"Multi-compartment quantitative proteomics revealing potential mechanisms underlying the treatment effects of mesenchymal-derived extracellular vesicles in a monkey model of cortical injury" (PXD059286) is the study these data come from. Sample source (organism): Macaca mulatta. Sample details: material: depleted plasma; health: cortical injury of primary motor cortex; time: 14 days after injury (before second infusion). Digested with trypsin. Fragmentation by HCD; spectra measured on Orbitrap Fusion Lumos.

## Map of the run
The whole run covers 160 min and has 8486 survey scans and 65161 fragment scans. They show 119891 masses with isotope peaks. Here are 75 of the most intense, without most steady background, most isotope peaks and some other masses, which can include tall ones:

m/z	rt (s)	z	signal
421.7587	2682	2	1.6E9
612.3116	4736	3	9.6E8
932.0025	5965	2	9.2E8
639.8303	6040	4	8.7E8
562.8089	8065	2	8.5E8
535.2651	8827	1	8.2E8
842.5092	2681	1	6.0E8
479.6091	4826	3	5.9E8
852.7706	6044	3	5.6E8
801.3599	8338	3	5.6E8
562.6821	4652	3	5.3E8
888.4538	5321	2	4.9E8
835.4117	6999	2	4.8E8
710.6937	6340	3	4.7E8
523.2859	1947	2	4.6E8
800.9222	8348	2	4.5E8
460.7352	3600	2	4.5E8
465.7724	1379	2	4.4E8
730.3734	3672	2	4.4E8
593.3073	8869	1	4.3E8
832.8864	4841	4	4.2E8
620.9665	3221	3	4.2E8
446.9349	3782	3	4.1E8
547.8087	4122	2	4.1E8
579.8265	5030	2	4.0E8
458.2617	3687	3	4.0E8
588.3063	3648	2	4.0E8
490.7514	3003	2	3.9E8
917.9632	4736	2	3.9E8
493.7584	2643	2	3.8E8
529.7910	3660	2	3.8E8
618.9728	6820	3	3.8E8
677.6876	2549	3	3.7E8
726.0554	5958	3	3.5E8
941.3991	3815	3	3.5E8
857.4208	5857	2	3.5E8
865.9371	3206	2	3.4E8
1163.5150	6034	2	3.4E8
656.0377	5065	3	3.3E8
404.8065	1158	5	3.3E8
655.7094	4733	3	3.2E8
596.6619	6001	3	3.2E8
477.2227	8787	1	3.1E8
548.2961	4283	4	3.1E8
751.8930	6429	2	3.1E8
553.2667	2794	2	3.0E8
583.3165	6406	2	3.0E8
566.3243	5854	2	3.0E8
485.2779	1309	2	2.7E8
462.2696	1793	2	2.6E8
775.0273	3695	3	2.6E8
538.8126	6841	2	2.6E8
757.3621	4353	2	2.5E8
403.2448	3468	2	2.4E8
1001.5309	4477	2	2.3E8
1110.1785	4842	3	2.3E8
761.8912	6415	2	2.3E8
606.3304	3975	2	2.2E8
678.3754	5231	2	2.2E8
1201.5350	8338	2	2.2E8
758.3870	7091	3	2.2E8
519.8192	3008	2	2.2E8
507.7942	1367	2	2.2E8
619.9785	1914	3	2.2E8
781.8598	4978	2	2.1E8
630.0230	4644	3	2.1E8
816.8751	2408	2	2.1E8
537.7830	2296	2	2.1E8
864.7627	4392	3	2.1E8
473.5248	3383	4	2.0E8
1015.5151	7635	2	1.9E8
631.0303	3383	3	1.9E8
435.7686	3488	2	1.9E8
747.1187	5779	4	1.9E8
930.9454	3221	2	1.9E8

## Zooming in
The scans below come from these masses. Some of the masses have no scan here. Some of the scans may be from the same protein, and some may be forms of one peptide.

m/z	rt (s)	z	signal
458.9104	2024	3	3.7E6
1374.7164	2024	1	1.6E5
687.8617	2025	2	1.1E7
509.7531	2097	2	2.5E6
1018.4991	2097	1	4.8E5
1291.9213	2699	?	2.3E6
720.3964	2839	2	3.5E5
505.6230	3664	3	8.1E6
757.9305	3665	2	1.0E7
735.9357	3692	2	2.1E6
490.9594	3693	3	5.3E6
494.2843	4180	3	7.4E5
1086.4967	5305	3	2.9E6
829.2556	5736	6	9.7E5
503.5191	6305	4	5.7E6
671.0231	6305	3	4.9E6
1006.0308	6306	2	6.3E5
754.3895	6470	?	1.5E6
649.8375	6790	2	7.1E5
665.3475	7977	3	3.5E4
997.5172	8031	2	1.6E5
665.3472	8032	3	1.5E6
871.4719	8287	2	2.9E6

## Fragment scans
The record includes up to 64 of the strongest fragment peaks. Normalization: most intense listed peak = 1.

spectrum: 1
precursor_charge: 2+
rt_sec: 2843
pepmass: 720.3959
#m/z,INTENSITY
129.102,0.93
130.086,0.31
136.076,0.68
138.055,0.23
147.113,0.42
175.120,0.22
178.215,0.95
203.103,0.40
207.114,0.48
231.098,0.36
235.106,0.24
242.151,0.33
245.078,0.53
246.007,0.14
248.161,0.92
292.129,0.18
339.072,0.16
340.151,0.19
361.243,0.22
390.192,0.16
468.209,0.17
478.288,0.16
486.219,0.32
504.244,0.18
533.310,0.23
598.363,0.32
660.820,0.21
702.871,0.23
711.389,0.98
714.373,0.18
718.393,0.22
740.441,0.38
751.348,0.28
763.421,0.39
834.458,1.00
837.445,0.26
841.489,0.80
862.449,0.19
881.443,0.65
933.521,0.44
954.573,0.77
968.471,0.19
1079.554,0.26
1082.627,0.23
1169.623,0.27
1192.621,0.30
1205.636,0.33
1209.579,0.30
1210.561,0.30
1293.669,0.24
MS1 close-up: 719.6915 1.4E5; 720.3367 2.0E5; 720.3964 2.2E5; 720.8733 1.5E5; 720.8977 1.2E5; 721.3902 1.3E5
What each peak is: {"y1": 147.113, "y2": 248.161, "y3": 361.243, "y6": 740.441, "y7": 841.489, "y8": 954.573, "y9": 1082.627, "y10++": 598.363, "b2": 245.078, "b4": 486.219, "b9": 1079.554, "b10": 1192.621, "b11": 1293.669, "y1-H2O": 129.102, "y1-NH3": 130.086, "y9-NH3++": 533.310, "b3-H2O": 340.151, "b4-H2O": 468.209, "precursor-H2O++": 711.389, "internal-LQ": 242.151}
Possible identities:
1. EDLQLTHNKITK [0.99]
Protein: Lumican (LUM, F6PRP0)

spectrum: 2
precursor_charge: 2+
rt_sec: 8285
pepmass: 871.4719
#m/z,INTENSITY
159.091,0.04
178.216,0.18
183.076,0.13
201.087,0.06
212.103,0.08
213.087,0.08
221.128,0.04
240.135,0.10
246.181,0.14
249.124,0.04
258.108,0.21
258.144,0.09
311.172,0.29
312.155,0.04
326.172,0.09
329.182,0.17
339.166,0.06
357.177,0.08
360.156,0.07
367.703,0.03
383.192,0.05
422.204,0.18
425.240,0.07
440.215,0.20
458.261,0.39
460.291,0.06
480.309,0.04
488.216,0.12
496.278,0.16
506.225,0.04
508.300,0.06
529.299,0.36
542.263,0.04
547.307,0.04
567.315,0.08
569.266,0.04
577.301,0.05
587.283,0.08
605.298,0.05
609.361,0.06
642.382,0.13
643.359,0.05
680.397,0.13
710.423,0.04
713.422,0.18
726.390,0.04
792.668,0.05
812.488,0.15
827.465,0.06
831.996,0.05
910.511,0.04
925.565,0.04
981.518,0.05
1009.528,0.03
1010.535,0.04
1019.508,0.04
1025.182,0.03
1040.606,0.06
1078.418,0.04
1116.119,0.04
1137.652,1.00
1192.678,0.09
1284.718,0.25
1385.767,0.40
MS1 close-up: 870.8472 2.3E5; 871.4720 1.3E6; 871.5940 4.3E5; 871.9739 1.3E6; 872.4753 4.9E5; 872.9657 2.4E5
What each peak is: {"y2": 246.181, "y4": 458.261, "y5": 529.299, "y6": 642.382, "y7": 713.422, "y8": 812.488, "y9": 925.565, "y10": 1040.606, "y11": 1137.652, "y12": 1284.718, "y13": 1385.767, "b2": 201.087, "b3": 258.108, "b4": 357.177, "b6": 605.298, "b2-H2O": 183.076, "b4-H2O": 339.166, "b5-H2O": 440.215, "b6-H2O": 587.283, "a4": 329.182, "a6": 577.301, "internal-PD": 213.087, "internal-TF-CO": 221.128, "internal-GVT-H2O": 240.135, "internal-TF": 249.124, "internal-GVT": 258.144, "internal-PDV": 312.155, "internal-PDI": 326.172, "internal-FPD": 360.156, "internal-APDV": 383.192, "internal-PDIV": 425.240, "internal-PDIVA": 496.278, "internal-PDIVAI": 609.361}
Possible identities:
1. EAGVTFPDIVAIAPDVK [0.99]
Protein: Peptidoglycan recognition protein 2 (PGLYRP2, F6YYJ9)

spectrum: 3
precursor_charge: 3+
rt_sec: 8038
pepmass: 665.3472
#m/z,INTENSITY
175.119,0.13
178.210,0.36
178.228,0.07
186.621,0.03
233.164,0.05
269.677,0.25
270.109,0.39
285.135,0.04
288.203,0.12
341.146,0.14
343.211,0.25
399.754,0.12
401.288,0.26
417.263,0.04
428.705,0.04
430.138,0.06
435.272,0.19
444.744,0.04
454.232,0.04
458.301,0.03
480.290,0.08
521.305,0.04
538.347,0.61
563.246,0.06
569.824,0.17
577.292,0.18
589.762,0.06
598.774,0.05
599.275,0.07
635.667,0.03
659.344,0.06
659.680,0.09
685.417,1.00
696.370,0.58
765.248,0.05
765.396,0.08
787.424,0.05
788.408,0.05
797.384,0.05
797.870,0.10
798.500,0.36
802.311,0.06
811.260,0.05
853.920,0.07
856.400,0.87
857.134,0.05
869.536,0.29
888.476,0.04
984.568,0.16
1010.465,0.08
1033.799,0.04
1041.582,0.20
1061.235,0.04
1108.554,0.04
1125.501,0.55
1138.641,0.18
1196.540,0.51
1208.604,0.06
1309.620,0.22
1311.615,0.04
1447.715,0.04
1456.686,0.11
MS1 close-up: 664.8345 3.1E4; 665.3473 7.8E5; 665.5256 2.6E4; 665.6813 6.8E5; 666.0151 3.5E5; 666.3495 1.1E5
What each peak is: {"y1": 175.119, "y2": 288.203, "y3": 401.288, "y4": 538.347, "y4++": 269.677, "y5": 685.417, "y5++": 343.211, "y6": 798.500, "y6++": 399.754, "y7": 869.536, "y7++": 435.272, "y8": 984.568, "y9": 1041.582, "y10": 1138.641, "y10++": 569.824, "b4": 480.290, "b6": 696.370, "b7": 856.400, "b7++": 428.705, "b9": 1010.465, "b10": 1125.501, "b11": 1196.540, "b11++": 598.774, "b12": 1309.620, "b13": 1456.686, "b14++": 797.384, "b15++": 853.920, "b11-H2O++": 589.762, "precursor-H2O+++": 659.344, "precursor-NH3+++": 659.680, "internal-PGD": 270.109, "internal-FH": 285.135, "internal-PGDA": 341.146, "internal-DC[+57.0215]PG": 430.138, "internal-PGDAL": 454.232, "b11++ isotope": 599.275}
Possible identities:
1. [-17.0265]-QLVRTDC[+57.0215]PGDALFHLLR [0.99]
Protein: Peptidoglycan recognition protein 2 (PGLYRP2, F6YYJ9)

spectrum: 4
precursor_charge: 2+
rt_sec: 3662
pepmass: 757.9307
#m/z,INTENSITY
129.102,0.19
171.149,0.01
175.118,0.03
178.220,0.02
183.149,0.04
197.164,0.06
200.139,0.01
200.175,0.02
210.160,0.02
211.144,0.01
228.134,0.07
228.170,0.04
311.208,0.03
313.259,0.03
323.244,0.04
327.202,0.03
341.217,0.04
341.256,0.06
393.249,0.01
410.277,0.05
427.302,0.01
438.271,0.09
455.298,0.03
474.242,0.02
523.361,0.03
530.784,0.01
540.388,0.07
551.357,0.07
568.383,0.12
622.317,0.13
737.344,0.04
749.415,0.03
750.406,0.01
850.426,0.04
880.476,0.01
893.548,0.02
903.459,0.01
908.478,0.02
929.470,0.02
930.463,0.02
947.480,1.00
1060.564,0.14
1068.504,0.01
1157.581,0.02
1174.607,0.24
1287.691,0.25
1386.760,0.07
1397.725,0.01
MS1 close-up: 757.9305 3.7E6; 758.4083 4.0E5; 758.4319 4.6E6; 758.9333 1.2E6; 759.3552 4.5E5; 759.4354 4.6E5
What each peak is: {"y1": 175.118, "y6": 622.317, "y7": 737.344, "y8": 850.426, "y9": 947.480, "y9++": 474.242, "y10": 1060.564, "y10++": 530.784, "y11": 1174.607, "y12": 1287.691, "y13": 1386.760, "b2": 228.170, "b3": 341.256, "b4": 455.298, "b5": 568.383, "b8": 893.548, "y9-H2O": 929.470, "y9-NH3": 930.463, "y11-NH3": 1157.581, "b2-H2O": 210.160, "b2-NH3": 211.144, "b3-H2O": 323.244, "b4-NH3": 438.271, "b5-NH3": 551.357, "a2": 200.175, "a3": 313.259, "a4": 427.302, "a5": 540.388, "precursor-NH3++": 749.415, "internal-IN-CO": 200.139, "internal-IN": 228.134, "internal-VIN": 327.202, "internal-INL": 341.217}
Possible identities:
1. KVINLPLDSTATSR [0.99]
Protein: Peptidoglycan recognition protein 2 (PGLYRP2, F6YYJ9)

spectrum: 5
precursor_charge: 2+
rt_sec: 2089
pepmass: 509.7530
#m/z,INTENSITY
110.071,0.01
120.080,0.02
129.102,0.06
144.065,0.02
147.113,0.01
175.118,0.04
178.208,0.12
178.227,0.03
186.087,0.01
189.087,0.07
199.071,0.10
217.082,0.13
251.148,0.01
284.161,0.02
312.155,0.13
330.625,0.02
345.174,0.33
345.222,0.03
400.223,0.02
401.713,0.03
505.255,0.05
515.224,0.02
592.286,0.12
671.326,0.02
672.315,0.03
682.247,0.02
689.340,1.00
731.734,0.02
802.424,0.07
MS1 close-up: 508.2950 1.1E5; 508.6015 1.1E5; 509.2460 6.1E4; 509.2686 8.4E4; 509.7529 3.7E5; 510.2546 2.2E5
What each peak is: {"y1": 175.118, "y3": 345.222, "y4": 505.255, "y5": 592.286, "y6": 689.340, "y6++": 345.174, "y7": 802.424, "y7++": 401.713, "b2": 217.082, "y6-H2O": 671.326, "y6-NH3": 672.315, "b2-H2O": 199.071, "b3-H2O": 312.155, "a2": 189.087, "internal-PSC[+57.0215]AV": 515.224}
Possible identities:
1. DTLPSC[+57.0215]AVR [0.99]
Protein: Peptidoglycan recognition protein 2 (PGLYRP2, F6YYJ9)

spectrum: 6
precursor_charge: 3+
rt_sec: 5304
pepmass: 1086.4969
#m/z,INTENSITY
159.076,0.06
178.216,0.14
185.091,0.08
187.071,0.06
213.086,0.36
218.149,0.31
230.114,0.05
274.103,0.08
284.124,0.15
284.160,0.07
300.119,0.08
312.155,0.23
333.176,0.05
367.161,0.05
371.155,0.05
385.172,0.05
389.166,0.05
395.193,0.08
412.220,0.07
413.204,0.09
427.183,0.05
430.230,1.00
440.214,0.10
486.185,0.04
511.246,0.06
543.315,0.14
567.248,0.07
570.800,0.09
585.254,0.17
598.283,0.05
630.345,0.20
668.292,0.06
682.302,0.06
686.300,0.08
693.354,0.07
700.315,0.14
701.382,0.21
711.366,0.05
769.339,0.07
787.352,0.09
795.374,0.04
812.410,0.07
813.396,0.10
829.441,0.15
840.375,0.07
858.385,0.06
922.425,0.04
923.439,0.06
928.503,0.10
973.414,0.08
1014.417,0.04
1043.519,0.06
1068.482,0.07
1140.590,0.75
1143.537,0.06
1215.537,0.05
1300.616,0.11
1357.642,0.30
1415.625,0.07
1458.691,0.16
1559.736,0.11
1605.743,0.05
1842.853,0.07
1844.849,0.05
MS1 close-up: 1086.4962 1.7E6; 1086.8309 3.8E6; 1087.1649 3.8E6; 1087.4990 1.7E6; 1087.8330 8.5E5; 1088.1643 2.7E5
What each peak is: {"y2": 218.149, "y3": 333.176, "y4": 430.230, "y5": 543.315, "y6": 630.345, "y7": 701.382, "y8": 829.441, "y9": 928.503, "y11": 1140.590, "y11++": 570.800, "y12": 1300.616, "y13": 1357.642, "y14": 1458.691, "y15": 1559.736, "y18": 1842.853, "b2": 187.071, "b3": 274.103, "b4": 371.155, "b5": 486.185, "b6": 585.254, "b7": 686.300, "b8": 787.352, "b9": 858.385, "b10": 973.414, "b15": 1415.625, "y4-H2O": 412.220, "y4-NH3": 413.204, "y8-NH3": 812.410, "b7-H2O": 668.292, "b8-H2O": 769.339, "b9-H2O": 840.375, "b11-H2O": 1068.482, "a2": 159.076, "internal-SP": 185.091, "internal-PD": 213.086, "internal-PDA": 284.124, "internal-SPD": 300.119, "internal-PDV": 312.155, "internal-PDAT": 385.172, "internal-TTAD": 389.166, "internal-PDVQ": 440.214, "internal-PDVQAS": 598.283}
Possible identities:
1. DASPDVTTADIGANSPDATTGC[+57.0215]PDVQASLPDAK [0.99]
Protein: Peptidoglycan recognition protein 2 (PGLYRP2, F6YYJ9)

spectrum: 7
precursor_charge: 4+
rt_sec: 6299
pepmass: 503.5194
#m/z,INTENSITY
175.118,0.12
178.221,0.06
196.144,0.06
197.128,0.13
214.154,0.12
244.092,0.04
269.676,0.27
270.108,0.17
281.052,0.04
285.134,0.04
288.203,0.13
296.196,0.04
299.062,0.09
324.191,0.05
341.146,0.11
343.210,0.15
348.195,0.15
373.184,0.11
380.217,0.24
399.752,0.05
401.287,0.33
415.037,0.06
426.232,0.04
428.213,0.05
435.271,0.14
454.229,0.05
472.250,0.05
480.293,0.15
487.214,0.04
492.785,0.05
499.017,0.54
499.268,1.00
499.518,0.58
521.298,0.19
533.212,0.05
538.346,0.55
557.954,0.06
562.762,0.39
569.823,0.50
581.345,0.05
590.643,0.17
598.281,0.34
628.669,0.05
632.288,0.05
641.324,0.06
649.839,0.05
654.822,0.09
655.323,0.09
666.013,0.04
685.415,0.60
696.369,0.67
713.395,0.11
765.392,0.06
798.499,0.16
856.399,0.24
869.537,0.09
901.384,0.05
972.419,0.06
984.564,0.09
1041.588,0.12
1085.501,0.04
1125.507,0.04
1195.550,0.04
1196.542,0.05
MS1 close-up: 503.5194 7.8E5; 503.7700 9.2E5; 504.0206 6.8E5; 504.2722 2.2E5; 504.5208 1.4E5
Against scan 3, this peptide measures about 17.03 Da heavier. The peaks in common include that scan's y5++, y6, y6++, y7, y7++, y8, y9 and y10++. Moved by the same mass: scan 3's b6 to 713.395.
What each peak is: {"y1": 175.118, "y2": 288.203, "y3": 401.287, "y4": 538.346, "y4++": 269.676, "y5": 685.415, "y5++": 343.210, "y6": 798.499, "y6++": 399.752, "y7": 869.537, "y7++": 435.271, "y8": 984.564, "y8++": 492.785, "y9": 1041.588, "y9++": 521.298, "y10++": 569.823, "y10+++": 380.217, "y11++": 649.839, "y15+++": 590.643, "b6": 713.395, "y11-NH3++": 641.324, "b3-NH3": 324.191, "b4-NH3": 480.293, "b5-NH3": 581.345, "b6-NH3": 696.369, "b6-H2O++": 348.195, "b7-NH3": 856.399, "b7-H2O++": 428.213, "b10-NH3": 1125.507, "b10-H2O++": 562.762, "b11-H2O": 1195.550, "b11-NH3": 1196.542, "b11-H2O++": 598.281, "b12-H2O++": 654.822, "a2": 214.154, "precursor-H2O++++": 499.017, "precursor-NH3++++": 499.268, "internal-GDA": 244.092, "internal-PGD": 270.108, "internal-FH": 285.134, "internal-PGDA": 341.146, "internal-RTD": 373.184, "internal-PGDAL": 454.229, "internal-VRTD": 472.250, "internal-RTDC[+57.0215]": 533.212, "precursor-NH3++++ isotope": 499.518, "b12-H2O++ isotope": 655.323}
Possible identities:
1. QLVRTDC[+57.0215]PGDALFHLLR [0.99]
Protein: Peptidoglycan recognition protein 2 (PGLYRP2, F6YYJ9)

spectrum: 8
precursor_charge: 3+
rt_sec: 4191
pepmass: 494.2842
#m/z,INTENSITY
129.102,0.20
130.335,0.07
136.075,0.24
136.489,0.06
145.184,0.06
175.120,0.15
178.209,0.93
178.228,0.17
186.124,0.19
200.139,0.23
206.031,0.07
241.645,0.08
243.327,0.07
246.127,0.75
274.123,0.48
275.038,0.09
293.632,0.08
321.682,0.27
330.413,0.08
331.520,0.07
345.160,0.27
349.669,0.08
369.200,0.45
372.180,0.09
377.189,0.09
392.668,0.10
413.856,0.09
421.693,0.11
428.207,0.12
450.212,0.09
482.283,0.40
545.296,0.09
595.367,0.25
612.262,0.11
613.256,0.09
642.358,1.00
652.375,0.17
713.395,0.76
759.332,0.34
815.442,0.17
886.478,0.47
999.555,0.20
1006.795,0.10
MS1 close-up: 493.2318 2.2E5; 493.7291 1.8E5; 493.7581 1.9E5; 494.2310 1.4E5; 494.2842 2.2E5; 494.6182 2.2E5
What each peak is: {"y1": 175.120, "y3": 369.200, "y4": 482.283, "y4++": 241.645, "y5": 595.367, "b6": 652.375, "b7": 815.442, "b8": 886.478, "b9": 999.555, "imm(Y)": 136.075}
Possible identities:
1. GLLRPDYALLGHR [0.99]
Protein: Peptidoglycan recognition protein 2 (PGLYRP2, F6YYJ9)

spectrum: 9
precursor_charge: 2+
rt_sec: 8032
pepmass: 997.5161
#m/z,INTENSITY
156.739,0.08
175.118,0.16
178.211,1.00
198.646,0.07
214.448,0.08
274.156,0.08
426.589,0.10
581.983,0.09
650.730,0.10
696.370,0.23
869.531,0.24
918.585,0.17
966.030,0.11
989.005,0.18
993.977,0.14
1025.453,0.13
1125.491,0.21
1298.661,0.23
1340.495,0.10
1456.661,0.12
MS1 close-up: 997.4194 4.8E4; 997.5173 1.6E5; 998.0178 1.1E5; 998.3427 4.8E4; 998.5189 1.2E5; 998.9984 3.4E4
The same neutral mass as scan 3, in a different charge state and at about the same time. The peaks in common include that scan's b6, b10, y1 and y7.
What each peak is: {"y1": 175.118, "y7": 869.531, "y11": 1298.661, "b6": 696.370, "b10": 1125.491, "precursor-NH3++": 989.005}
Possible identities:
1. [-17.0265]-QLVRTDC[+57.0215]PGDALFHLLR [0.90]
Protein: Peptidoglycan recognition protein 2 (PGLYRP2, F6YYJ9)

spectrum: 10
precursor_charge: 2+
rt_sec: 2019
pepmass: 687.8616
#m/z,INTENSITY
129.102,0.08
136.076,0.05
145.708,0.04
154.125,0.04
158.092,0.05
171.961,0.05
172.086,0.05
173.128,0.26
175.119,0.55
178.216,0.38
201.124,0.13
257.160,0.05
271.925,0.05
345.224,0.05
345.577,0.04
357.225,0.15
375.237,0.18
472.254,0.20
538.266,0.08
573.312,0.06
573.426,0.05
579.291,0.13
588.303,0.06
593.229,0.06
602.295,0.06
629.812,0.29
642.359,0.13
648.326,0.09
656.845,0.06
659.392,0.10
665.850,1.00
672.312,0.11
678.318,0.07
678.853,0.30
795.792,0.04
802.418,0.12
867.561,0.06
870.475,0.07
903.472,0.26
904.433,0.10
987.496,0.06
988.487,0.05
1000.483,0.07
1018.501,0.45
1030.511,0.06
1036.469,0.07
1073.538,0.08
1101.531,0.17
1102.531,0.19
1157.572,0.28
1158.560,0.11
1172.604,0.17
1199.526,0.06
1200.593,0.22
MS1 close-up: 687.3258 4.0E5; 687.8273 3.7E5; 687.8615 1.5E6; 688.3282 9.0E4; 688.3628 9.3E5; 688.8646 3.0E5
Compared with scan 5, the neutral mass is about 356.22 Da heavier. The peaks in common include scan 5's y1, y3 and y7.
What each peak is: {"y1": 175.119, "y3": 345.224, "y7": 802.418, "y8": 903.472, "y9": 1018.501, "b2": 201.124, "b3": 357.225, "b4": 472.254, "b8": 870.475, "b9": 1030.511, "b10": 1101.531, "b11": 1200.593, "y1-NH3": 158.092, "y2-NH3": 257.160, "y6-NH3": 672.312, "y9-H2O": 1000.483, "y10-NH3": 1157.572, "y10-NH3++": 579.291, "a2": 173.128, "a10": 1073.538, "a11": 1172.604, "precursor-H2O++": 678.853, "b10 isotope": 1102.531}
Possible identities:
1. TVRDTLPSC[+57.0215]AVR [0.99]
Protein: Peptidoglycan recognition protein 2 (PGLYRP2, F6YYJ9)
Likely interfering peptide: DRDGNTLTYYR, charge 2, m/z 687.33; its peaks: y4 602.295, y8 987.496, b9 1036.469, b10 1199.526

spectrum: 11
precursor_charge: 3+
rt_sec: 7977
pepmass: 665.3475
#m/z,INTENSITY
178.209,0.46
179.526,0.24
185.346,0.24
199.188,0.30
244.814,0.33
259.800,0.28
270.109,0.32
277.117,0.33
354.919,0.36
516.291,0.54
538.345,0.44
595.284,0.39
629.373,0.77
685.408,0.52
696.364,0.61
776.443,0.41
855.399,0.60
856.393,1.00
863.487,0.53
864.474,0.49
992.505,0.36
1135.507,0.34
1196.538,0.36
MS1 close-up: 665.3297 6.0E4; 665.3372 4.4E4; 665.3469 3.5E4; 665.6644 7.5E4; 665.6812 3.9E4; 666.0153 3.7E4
The same precursor as scan 3. Shared peaks include scan 3's b6, b7, b11, y4 and y5.
What each peak is: {"y4": 538.345, "y5": 685.408, "b6": 696.364, "b7": 856.393, "b11": 1196.538, "internal-PGD": 270.109}
Possible identities:
1. [-17.0265]-QLVRTDC[+57.0215]PGDALFHLLR [0.90]
Protein: Peptidoglycan recognition protein 2 (PGLYRP2, F6YYJ9)
Likely interfering peptide: THNLEPYFESFINNLR, charge 3, m/z 665.33; its peaks: b5 595.284, y5 629.373, y6 776.443, b7 855.399, y8 992.505

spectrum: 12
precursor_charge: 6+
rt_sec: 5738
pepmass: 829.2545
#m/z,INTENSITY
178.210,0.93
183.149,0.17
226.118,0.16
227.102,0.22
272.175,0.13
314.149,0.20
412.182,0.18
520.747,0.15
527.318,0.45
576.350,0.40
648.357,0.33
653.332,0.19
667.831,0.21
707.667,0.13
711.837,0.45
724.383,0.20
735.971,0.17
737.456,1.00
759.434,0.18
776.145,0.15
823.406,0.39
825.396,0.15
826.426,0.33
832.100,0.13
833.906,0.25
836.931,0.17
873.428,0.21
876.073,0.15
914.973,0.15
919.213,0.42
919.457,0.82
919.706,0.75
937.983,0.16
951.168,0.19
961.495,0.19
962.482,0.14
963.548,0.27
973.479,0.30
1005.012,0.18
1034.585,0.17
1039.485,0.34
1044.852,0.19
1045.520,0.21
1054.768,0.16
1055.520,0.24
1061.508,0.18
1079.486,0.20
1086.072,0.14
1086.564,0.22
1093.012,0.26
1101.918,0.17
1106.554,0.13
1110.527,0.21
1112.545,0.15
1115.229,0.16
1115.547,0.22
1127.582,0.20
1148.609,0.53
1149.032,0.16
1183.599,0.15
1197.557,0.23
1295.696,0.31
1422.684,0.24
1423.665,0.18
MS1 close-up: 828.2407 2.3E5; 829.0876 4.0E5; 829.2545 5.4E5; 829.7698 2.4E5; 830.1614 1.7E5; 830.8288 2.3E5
What each peak is: no ion series assigned
Possible identities: no reliable match

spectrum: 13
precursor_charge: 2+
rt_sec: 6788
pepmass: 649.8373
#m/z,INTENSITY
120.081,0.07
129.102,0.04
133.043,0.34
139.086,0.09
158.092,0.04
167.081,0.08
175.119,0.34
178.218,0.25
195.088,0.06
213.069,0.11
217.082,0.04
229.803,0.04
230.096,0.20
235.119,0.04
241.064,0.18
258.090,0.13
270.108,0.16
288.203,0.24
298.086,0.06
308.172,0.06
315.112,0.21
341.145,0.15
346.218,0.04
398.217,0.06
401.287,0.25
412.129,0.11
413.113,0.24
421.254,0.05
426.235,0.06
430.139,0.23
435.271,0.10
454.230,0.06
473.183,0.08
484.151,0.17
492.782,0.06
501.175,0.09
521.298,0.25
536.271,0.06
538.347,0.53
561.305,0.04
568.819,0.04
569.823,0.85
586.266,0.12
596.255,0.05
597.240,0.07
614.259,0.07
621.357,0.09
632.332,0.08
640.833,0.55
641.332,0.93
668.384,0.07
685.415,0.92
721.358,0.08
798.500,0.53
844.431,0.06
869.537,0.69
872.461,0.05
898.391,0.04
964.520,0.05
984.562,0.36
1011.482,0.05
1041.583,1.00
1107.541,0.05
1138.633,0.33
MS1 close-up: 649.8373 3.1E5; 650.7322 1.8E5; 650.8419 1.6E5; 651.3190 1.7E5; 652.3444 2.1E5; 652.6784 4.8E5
Against scan 7, this peptide measures about 712.39 Da lighter. Recurring here: that scan's y6, y7, y7++, y8, y8++, y9, y9++ and y10++.
What each peak is: {"y1": 175.119, "y2": 288.203, "y3": 401.287, "y4": 538.347, "y5": 685.415, "y6": 798.500, "y7": 869.537, "y7++": 435.271, "y8": 984.562, "y8++": 492.782, "y9": 1041.583, "y9++": 521.298, "y10": 1138.633, "y10++": 569.823, "b2": 258.090, "b3": 315.112, "b4": 430.139, "b5": 501.175, "b6": 614.259, "b8": 898.391, "y1-NH3": 158.092, "y5-NH3": 668.384, "y10-NH3++": 561.305, "b4-H2O": 412.129, "b6-H2O": 596.255, "a1": 133.043, "a2": 230.096, "a5": 473.183, "a6": 586.266, "precursor-H2O++": 640.833, "internal-PGD": 270.108, "internal-PGDA": 341.145, "internal-LFH": 398.217, "internal-PGDAL": 454.230, "imm(F)": 120.081}
Possible identities:
1. C[+57.0215]PGDALFHLLR [0.99]
Protein: Peptidoglycan recognition protein 2 (PGLYRP2, F6YYJ9)

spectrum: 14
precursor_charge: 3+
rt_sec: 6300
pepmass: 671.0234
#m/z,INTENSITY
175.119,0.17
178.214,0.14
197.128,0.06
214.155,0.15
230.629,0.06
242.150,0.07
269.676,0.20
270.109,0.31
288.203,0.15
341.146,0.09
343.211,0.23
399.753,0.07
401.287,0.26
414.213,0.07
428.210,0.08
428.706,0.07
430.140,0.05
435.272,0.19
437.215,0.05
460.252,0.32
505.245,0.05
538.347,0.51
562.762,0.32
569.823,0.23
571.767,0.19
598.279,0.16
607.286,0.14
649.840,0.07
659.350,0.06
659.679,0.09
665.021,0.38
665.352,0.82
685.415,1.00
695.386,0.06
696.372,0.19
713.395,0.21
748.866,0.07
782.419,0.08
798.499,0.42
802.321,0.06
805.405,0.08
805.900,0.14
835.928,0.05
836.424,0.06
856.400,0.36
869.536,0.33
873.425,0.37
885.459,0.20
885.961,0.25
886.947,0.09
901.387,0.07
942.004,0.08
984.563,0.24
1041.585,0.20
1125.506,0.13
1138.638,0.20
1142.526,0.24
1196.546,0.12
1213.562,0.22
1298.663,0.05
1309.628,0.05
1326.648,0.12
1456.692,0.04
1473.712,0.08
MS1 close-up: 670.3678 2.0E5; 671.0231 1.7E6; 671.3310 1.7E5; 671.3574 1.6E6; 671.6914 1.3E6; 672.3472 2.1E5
The same neutral mass as scan 7, at another charge and at about the same time. Shared peaks include scan 7's y6, y6++, y7, y7++, y8, y9, y10++ and y11++.
What each peak is: {"y1": 175.119, "y2": 288.203, "y3": 401.287, "y4": 538.347, "y4++": 269.676, "y5": 685.415, "y5++": 343.211, "y6": 798.499, "y6++": 399.753, "y7": 869.536, "y7++": 435.272, "y8": 984.563, "y9": 1041.585, "y10": 1138.638, "y10++": 569.823, "y11": 1298.663, "y11++": 649.840, "y14++": 835.928, "y15++": 885.459, "y16++": 942.004, "b2": 242.150, "b6": 713.395, "b7": 873.425, "b7++": 437.215, "b10": 1142.526, "b10++": 571.767, "b11": 1213.562, "b11++": 607.286, "b12": 1326.648, "b13": 1473.712, "y13-H2O++": 748.866, "b6-H2O": 695.386, "b6-NH3": 696.372, "b7-NH3": 856.400, "b7-H2O++": 428.210, "b7-NH3++": 428.706, "b9-H2O++": 505.245, "b10-NH3": 1125.506, "b10-H2O++": 562.762, "b11-NH3": 1196.546, "b11-H2O++": 598.279, "b12-NH3": 1309.628, "b13-NH3": 1456.692, "a2": 214.155, "precursor-H2O+++": 665.021, "precursor-NH3+++": 665.352, "internal-PGD": 270.109, "internal-PGDA": 341.146, "internal-DC[+57.0215]PG": 430.140, "y14++ isotope": 836.424, "y15++ isotope": 885.961}
Possible identities:
1. QLVRTDC[+57.0215]PGDALFHLLR [0.99]
Protein: Peptidoglycan recognition protein 2 (PGLYRP2, F6YYJ9)

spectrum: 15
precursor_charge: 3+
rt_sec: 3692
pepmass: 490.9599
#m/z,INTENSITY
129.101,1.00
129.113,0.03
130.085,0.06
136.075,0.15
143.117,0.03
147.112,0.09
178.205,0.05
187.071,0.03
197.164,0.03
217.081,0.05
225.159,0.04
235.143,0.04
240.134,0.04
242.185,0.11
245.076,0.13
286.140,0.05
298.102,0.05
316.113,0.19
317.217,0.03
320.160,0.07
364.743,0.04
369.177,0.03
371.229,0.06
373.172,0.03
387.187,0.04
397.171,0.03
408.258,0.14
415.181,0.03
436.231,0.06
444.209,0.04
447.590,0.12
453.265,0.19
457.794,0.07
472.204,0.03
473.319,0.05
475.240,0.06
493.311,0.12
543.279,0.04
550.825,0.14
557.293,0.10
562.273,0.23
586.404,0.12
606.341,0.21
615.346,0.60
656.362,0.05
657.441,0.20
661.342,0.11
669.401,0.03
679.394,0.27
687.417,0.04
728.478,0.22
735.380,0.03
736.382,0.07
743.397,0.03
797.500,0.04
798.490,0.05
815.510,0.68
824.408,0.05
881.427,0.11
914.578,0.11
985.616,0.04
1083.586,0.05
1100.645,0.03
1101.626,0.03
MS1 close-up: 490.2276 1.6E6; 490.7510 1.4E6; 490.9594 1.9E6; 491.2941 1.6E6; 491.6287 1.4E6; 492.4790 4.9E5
What each peak is: {"y1": 147.112, "y3": 317.217, "y4": 473.319, "y5": 586.404, "y6": 657.441, "y7": 728.478, "y7++": 364.743, "y8": 815.510, "y8++": 408.258, "y9": 914.578, "y9++": 457.794, "y10": 985.616, "y10++": 493.311, "y11": 1100.645, "y11++": 550.825, "y12++": 615.346, "y13++": 679.394, "y13+++": 453.265, "b2": 242.185, "b3": 371.229, "b5": 557.293, "b6": 656.362, "b7": 743.397, "b12++": 606.341, "y1-H2O": 129.101, "y1-NH3": 130.085, "y8-H2O": 797.500, "y8-NH3": 798.490, "b2-NH3": 225.159, "internal-DA": 187.071, "internal-ED-CO": 217.081, "internal-ED": 245.076, "internal-DAV": 286.140, "internal-EDA-H2O": 298.102, "internal-EDA": 316.113, "internal-KED": 373.172, "internal-EDAV": 415.181, "internal-KEDA": 444.209, "imm(R)": 129.113}
Possible identities:
1. LKEDAVSAALRGLK [0.99]
Protein: Lumican (LUM, F6PRP0)
Likely interfering peptide: VGYVSGWGR, charge 2, m/z 490.75; its peaks: b3 320.160, y4 475.240, y5 562.273, y6 661.342, y7 824.408, y8 881.427

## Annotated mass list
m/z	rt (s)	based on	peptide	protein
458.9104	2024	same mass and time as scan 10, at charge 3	TVRDTLPSC[+57.0215]AVR	PGLYRP2
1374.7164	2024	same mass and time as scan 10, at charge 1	TVRDTLPSC[+57.0215]AVR	PGLYRP2
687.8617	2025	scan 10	TVRDTLPSC[+57.0215]AVR	PGLYRP2
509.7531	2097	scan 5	DTLPSC[+57.0215]AVR	PGLYRP2
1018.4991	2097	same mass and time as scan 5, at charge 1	DTLPSC[+57.0215]AVR	PGLYRP2
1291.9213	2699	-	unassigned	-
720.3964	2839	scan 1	EDLQLTHNKITK	LUM
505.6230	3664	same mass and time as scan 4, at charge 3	KVINLPLDSTATSR	PGLYRP2
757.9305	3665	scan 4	KVINLPLDSTATSR	PGLYRP2
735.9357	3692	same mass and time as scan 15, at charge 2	LKEDAVSAALRGLK	LUM
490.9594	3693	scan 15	LKEDAVSAALRGLK	LUM
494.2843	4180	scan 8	GLLRPDYALLGHR	PGLYRP2
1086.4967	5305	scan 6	DASPDVTTADIGANSPDATTGC[+57.0215]PDVQASLPDAK	PGLYRP2
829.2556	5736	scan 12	unassigned	-
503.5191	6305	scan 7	QLVRTDC[+57.0215]PGDALFHLLR	PGLYRP2
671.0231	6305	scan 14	QLVRTDC[+57.0215]PGDALFHLLR	PGLYRP2
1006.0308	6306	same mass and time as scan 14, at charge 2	QLVRTDC[+57.0215]PGDALFHLLR	PGLYRP2
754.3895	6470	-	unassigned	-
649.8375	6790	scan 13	C[+57.0215]PGDALFHLLR	PGLYRP2
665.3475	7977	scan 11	[-17.0265]-QLVRTDC[+57.0215]PGDALFHLLR	PGLYRP2
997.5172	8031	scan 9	[-17.0265]-QLVRTDC[+57.0215]PGDALFHLLR	PGLYRP2
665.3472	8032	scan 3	[-17.0265]-QLVRTDC[+57.0215]PGDALFHLLR	PGLYRP2
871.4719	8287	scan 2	EAGVTFPDIVAIAPDVK	PGLYRP2

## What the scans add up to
- Scans 1 and 15: 2 peptides of Lumican (LUM, F6PRP0). These scans cover residues 140-151 and 171-184 of its 338 residues.
- Scans 2, 3, 4, 5, 6, 7, 8, 9, 10, 11, 13 and 14: 8 peptides of Peptidoglycan recognition protein 2 (PGLYRP2, F6YYJ9). These scans cover residues 136-166, 175-207, 498-509 and 511-540 of its 576 residues.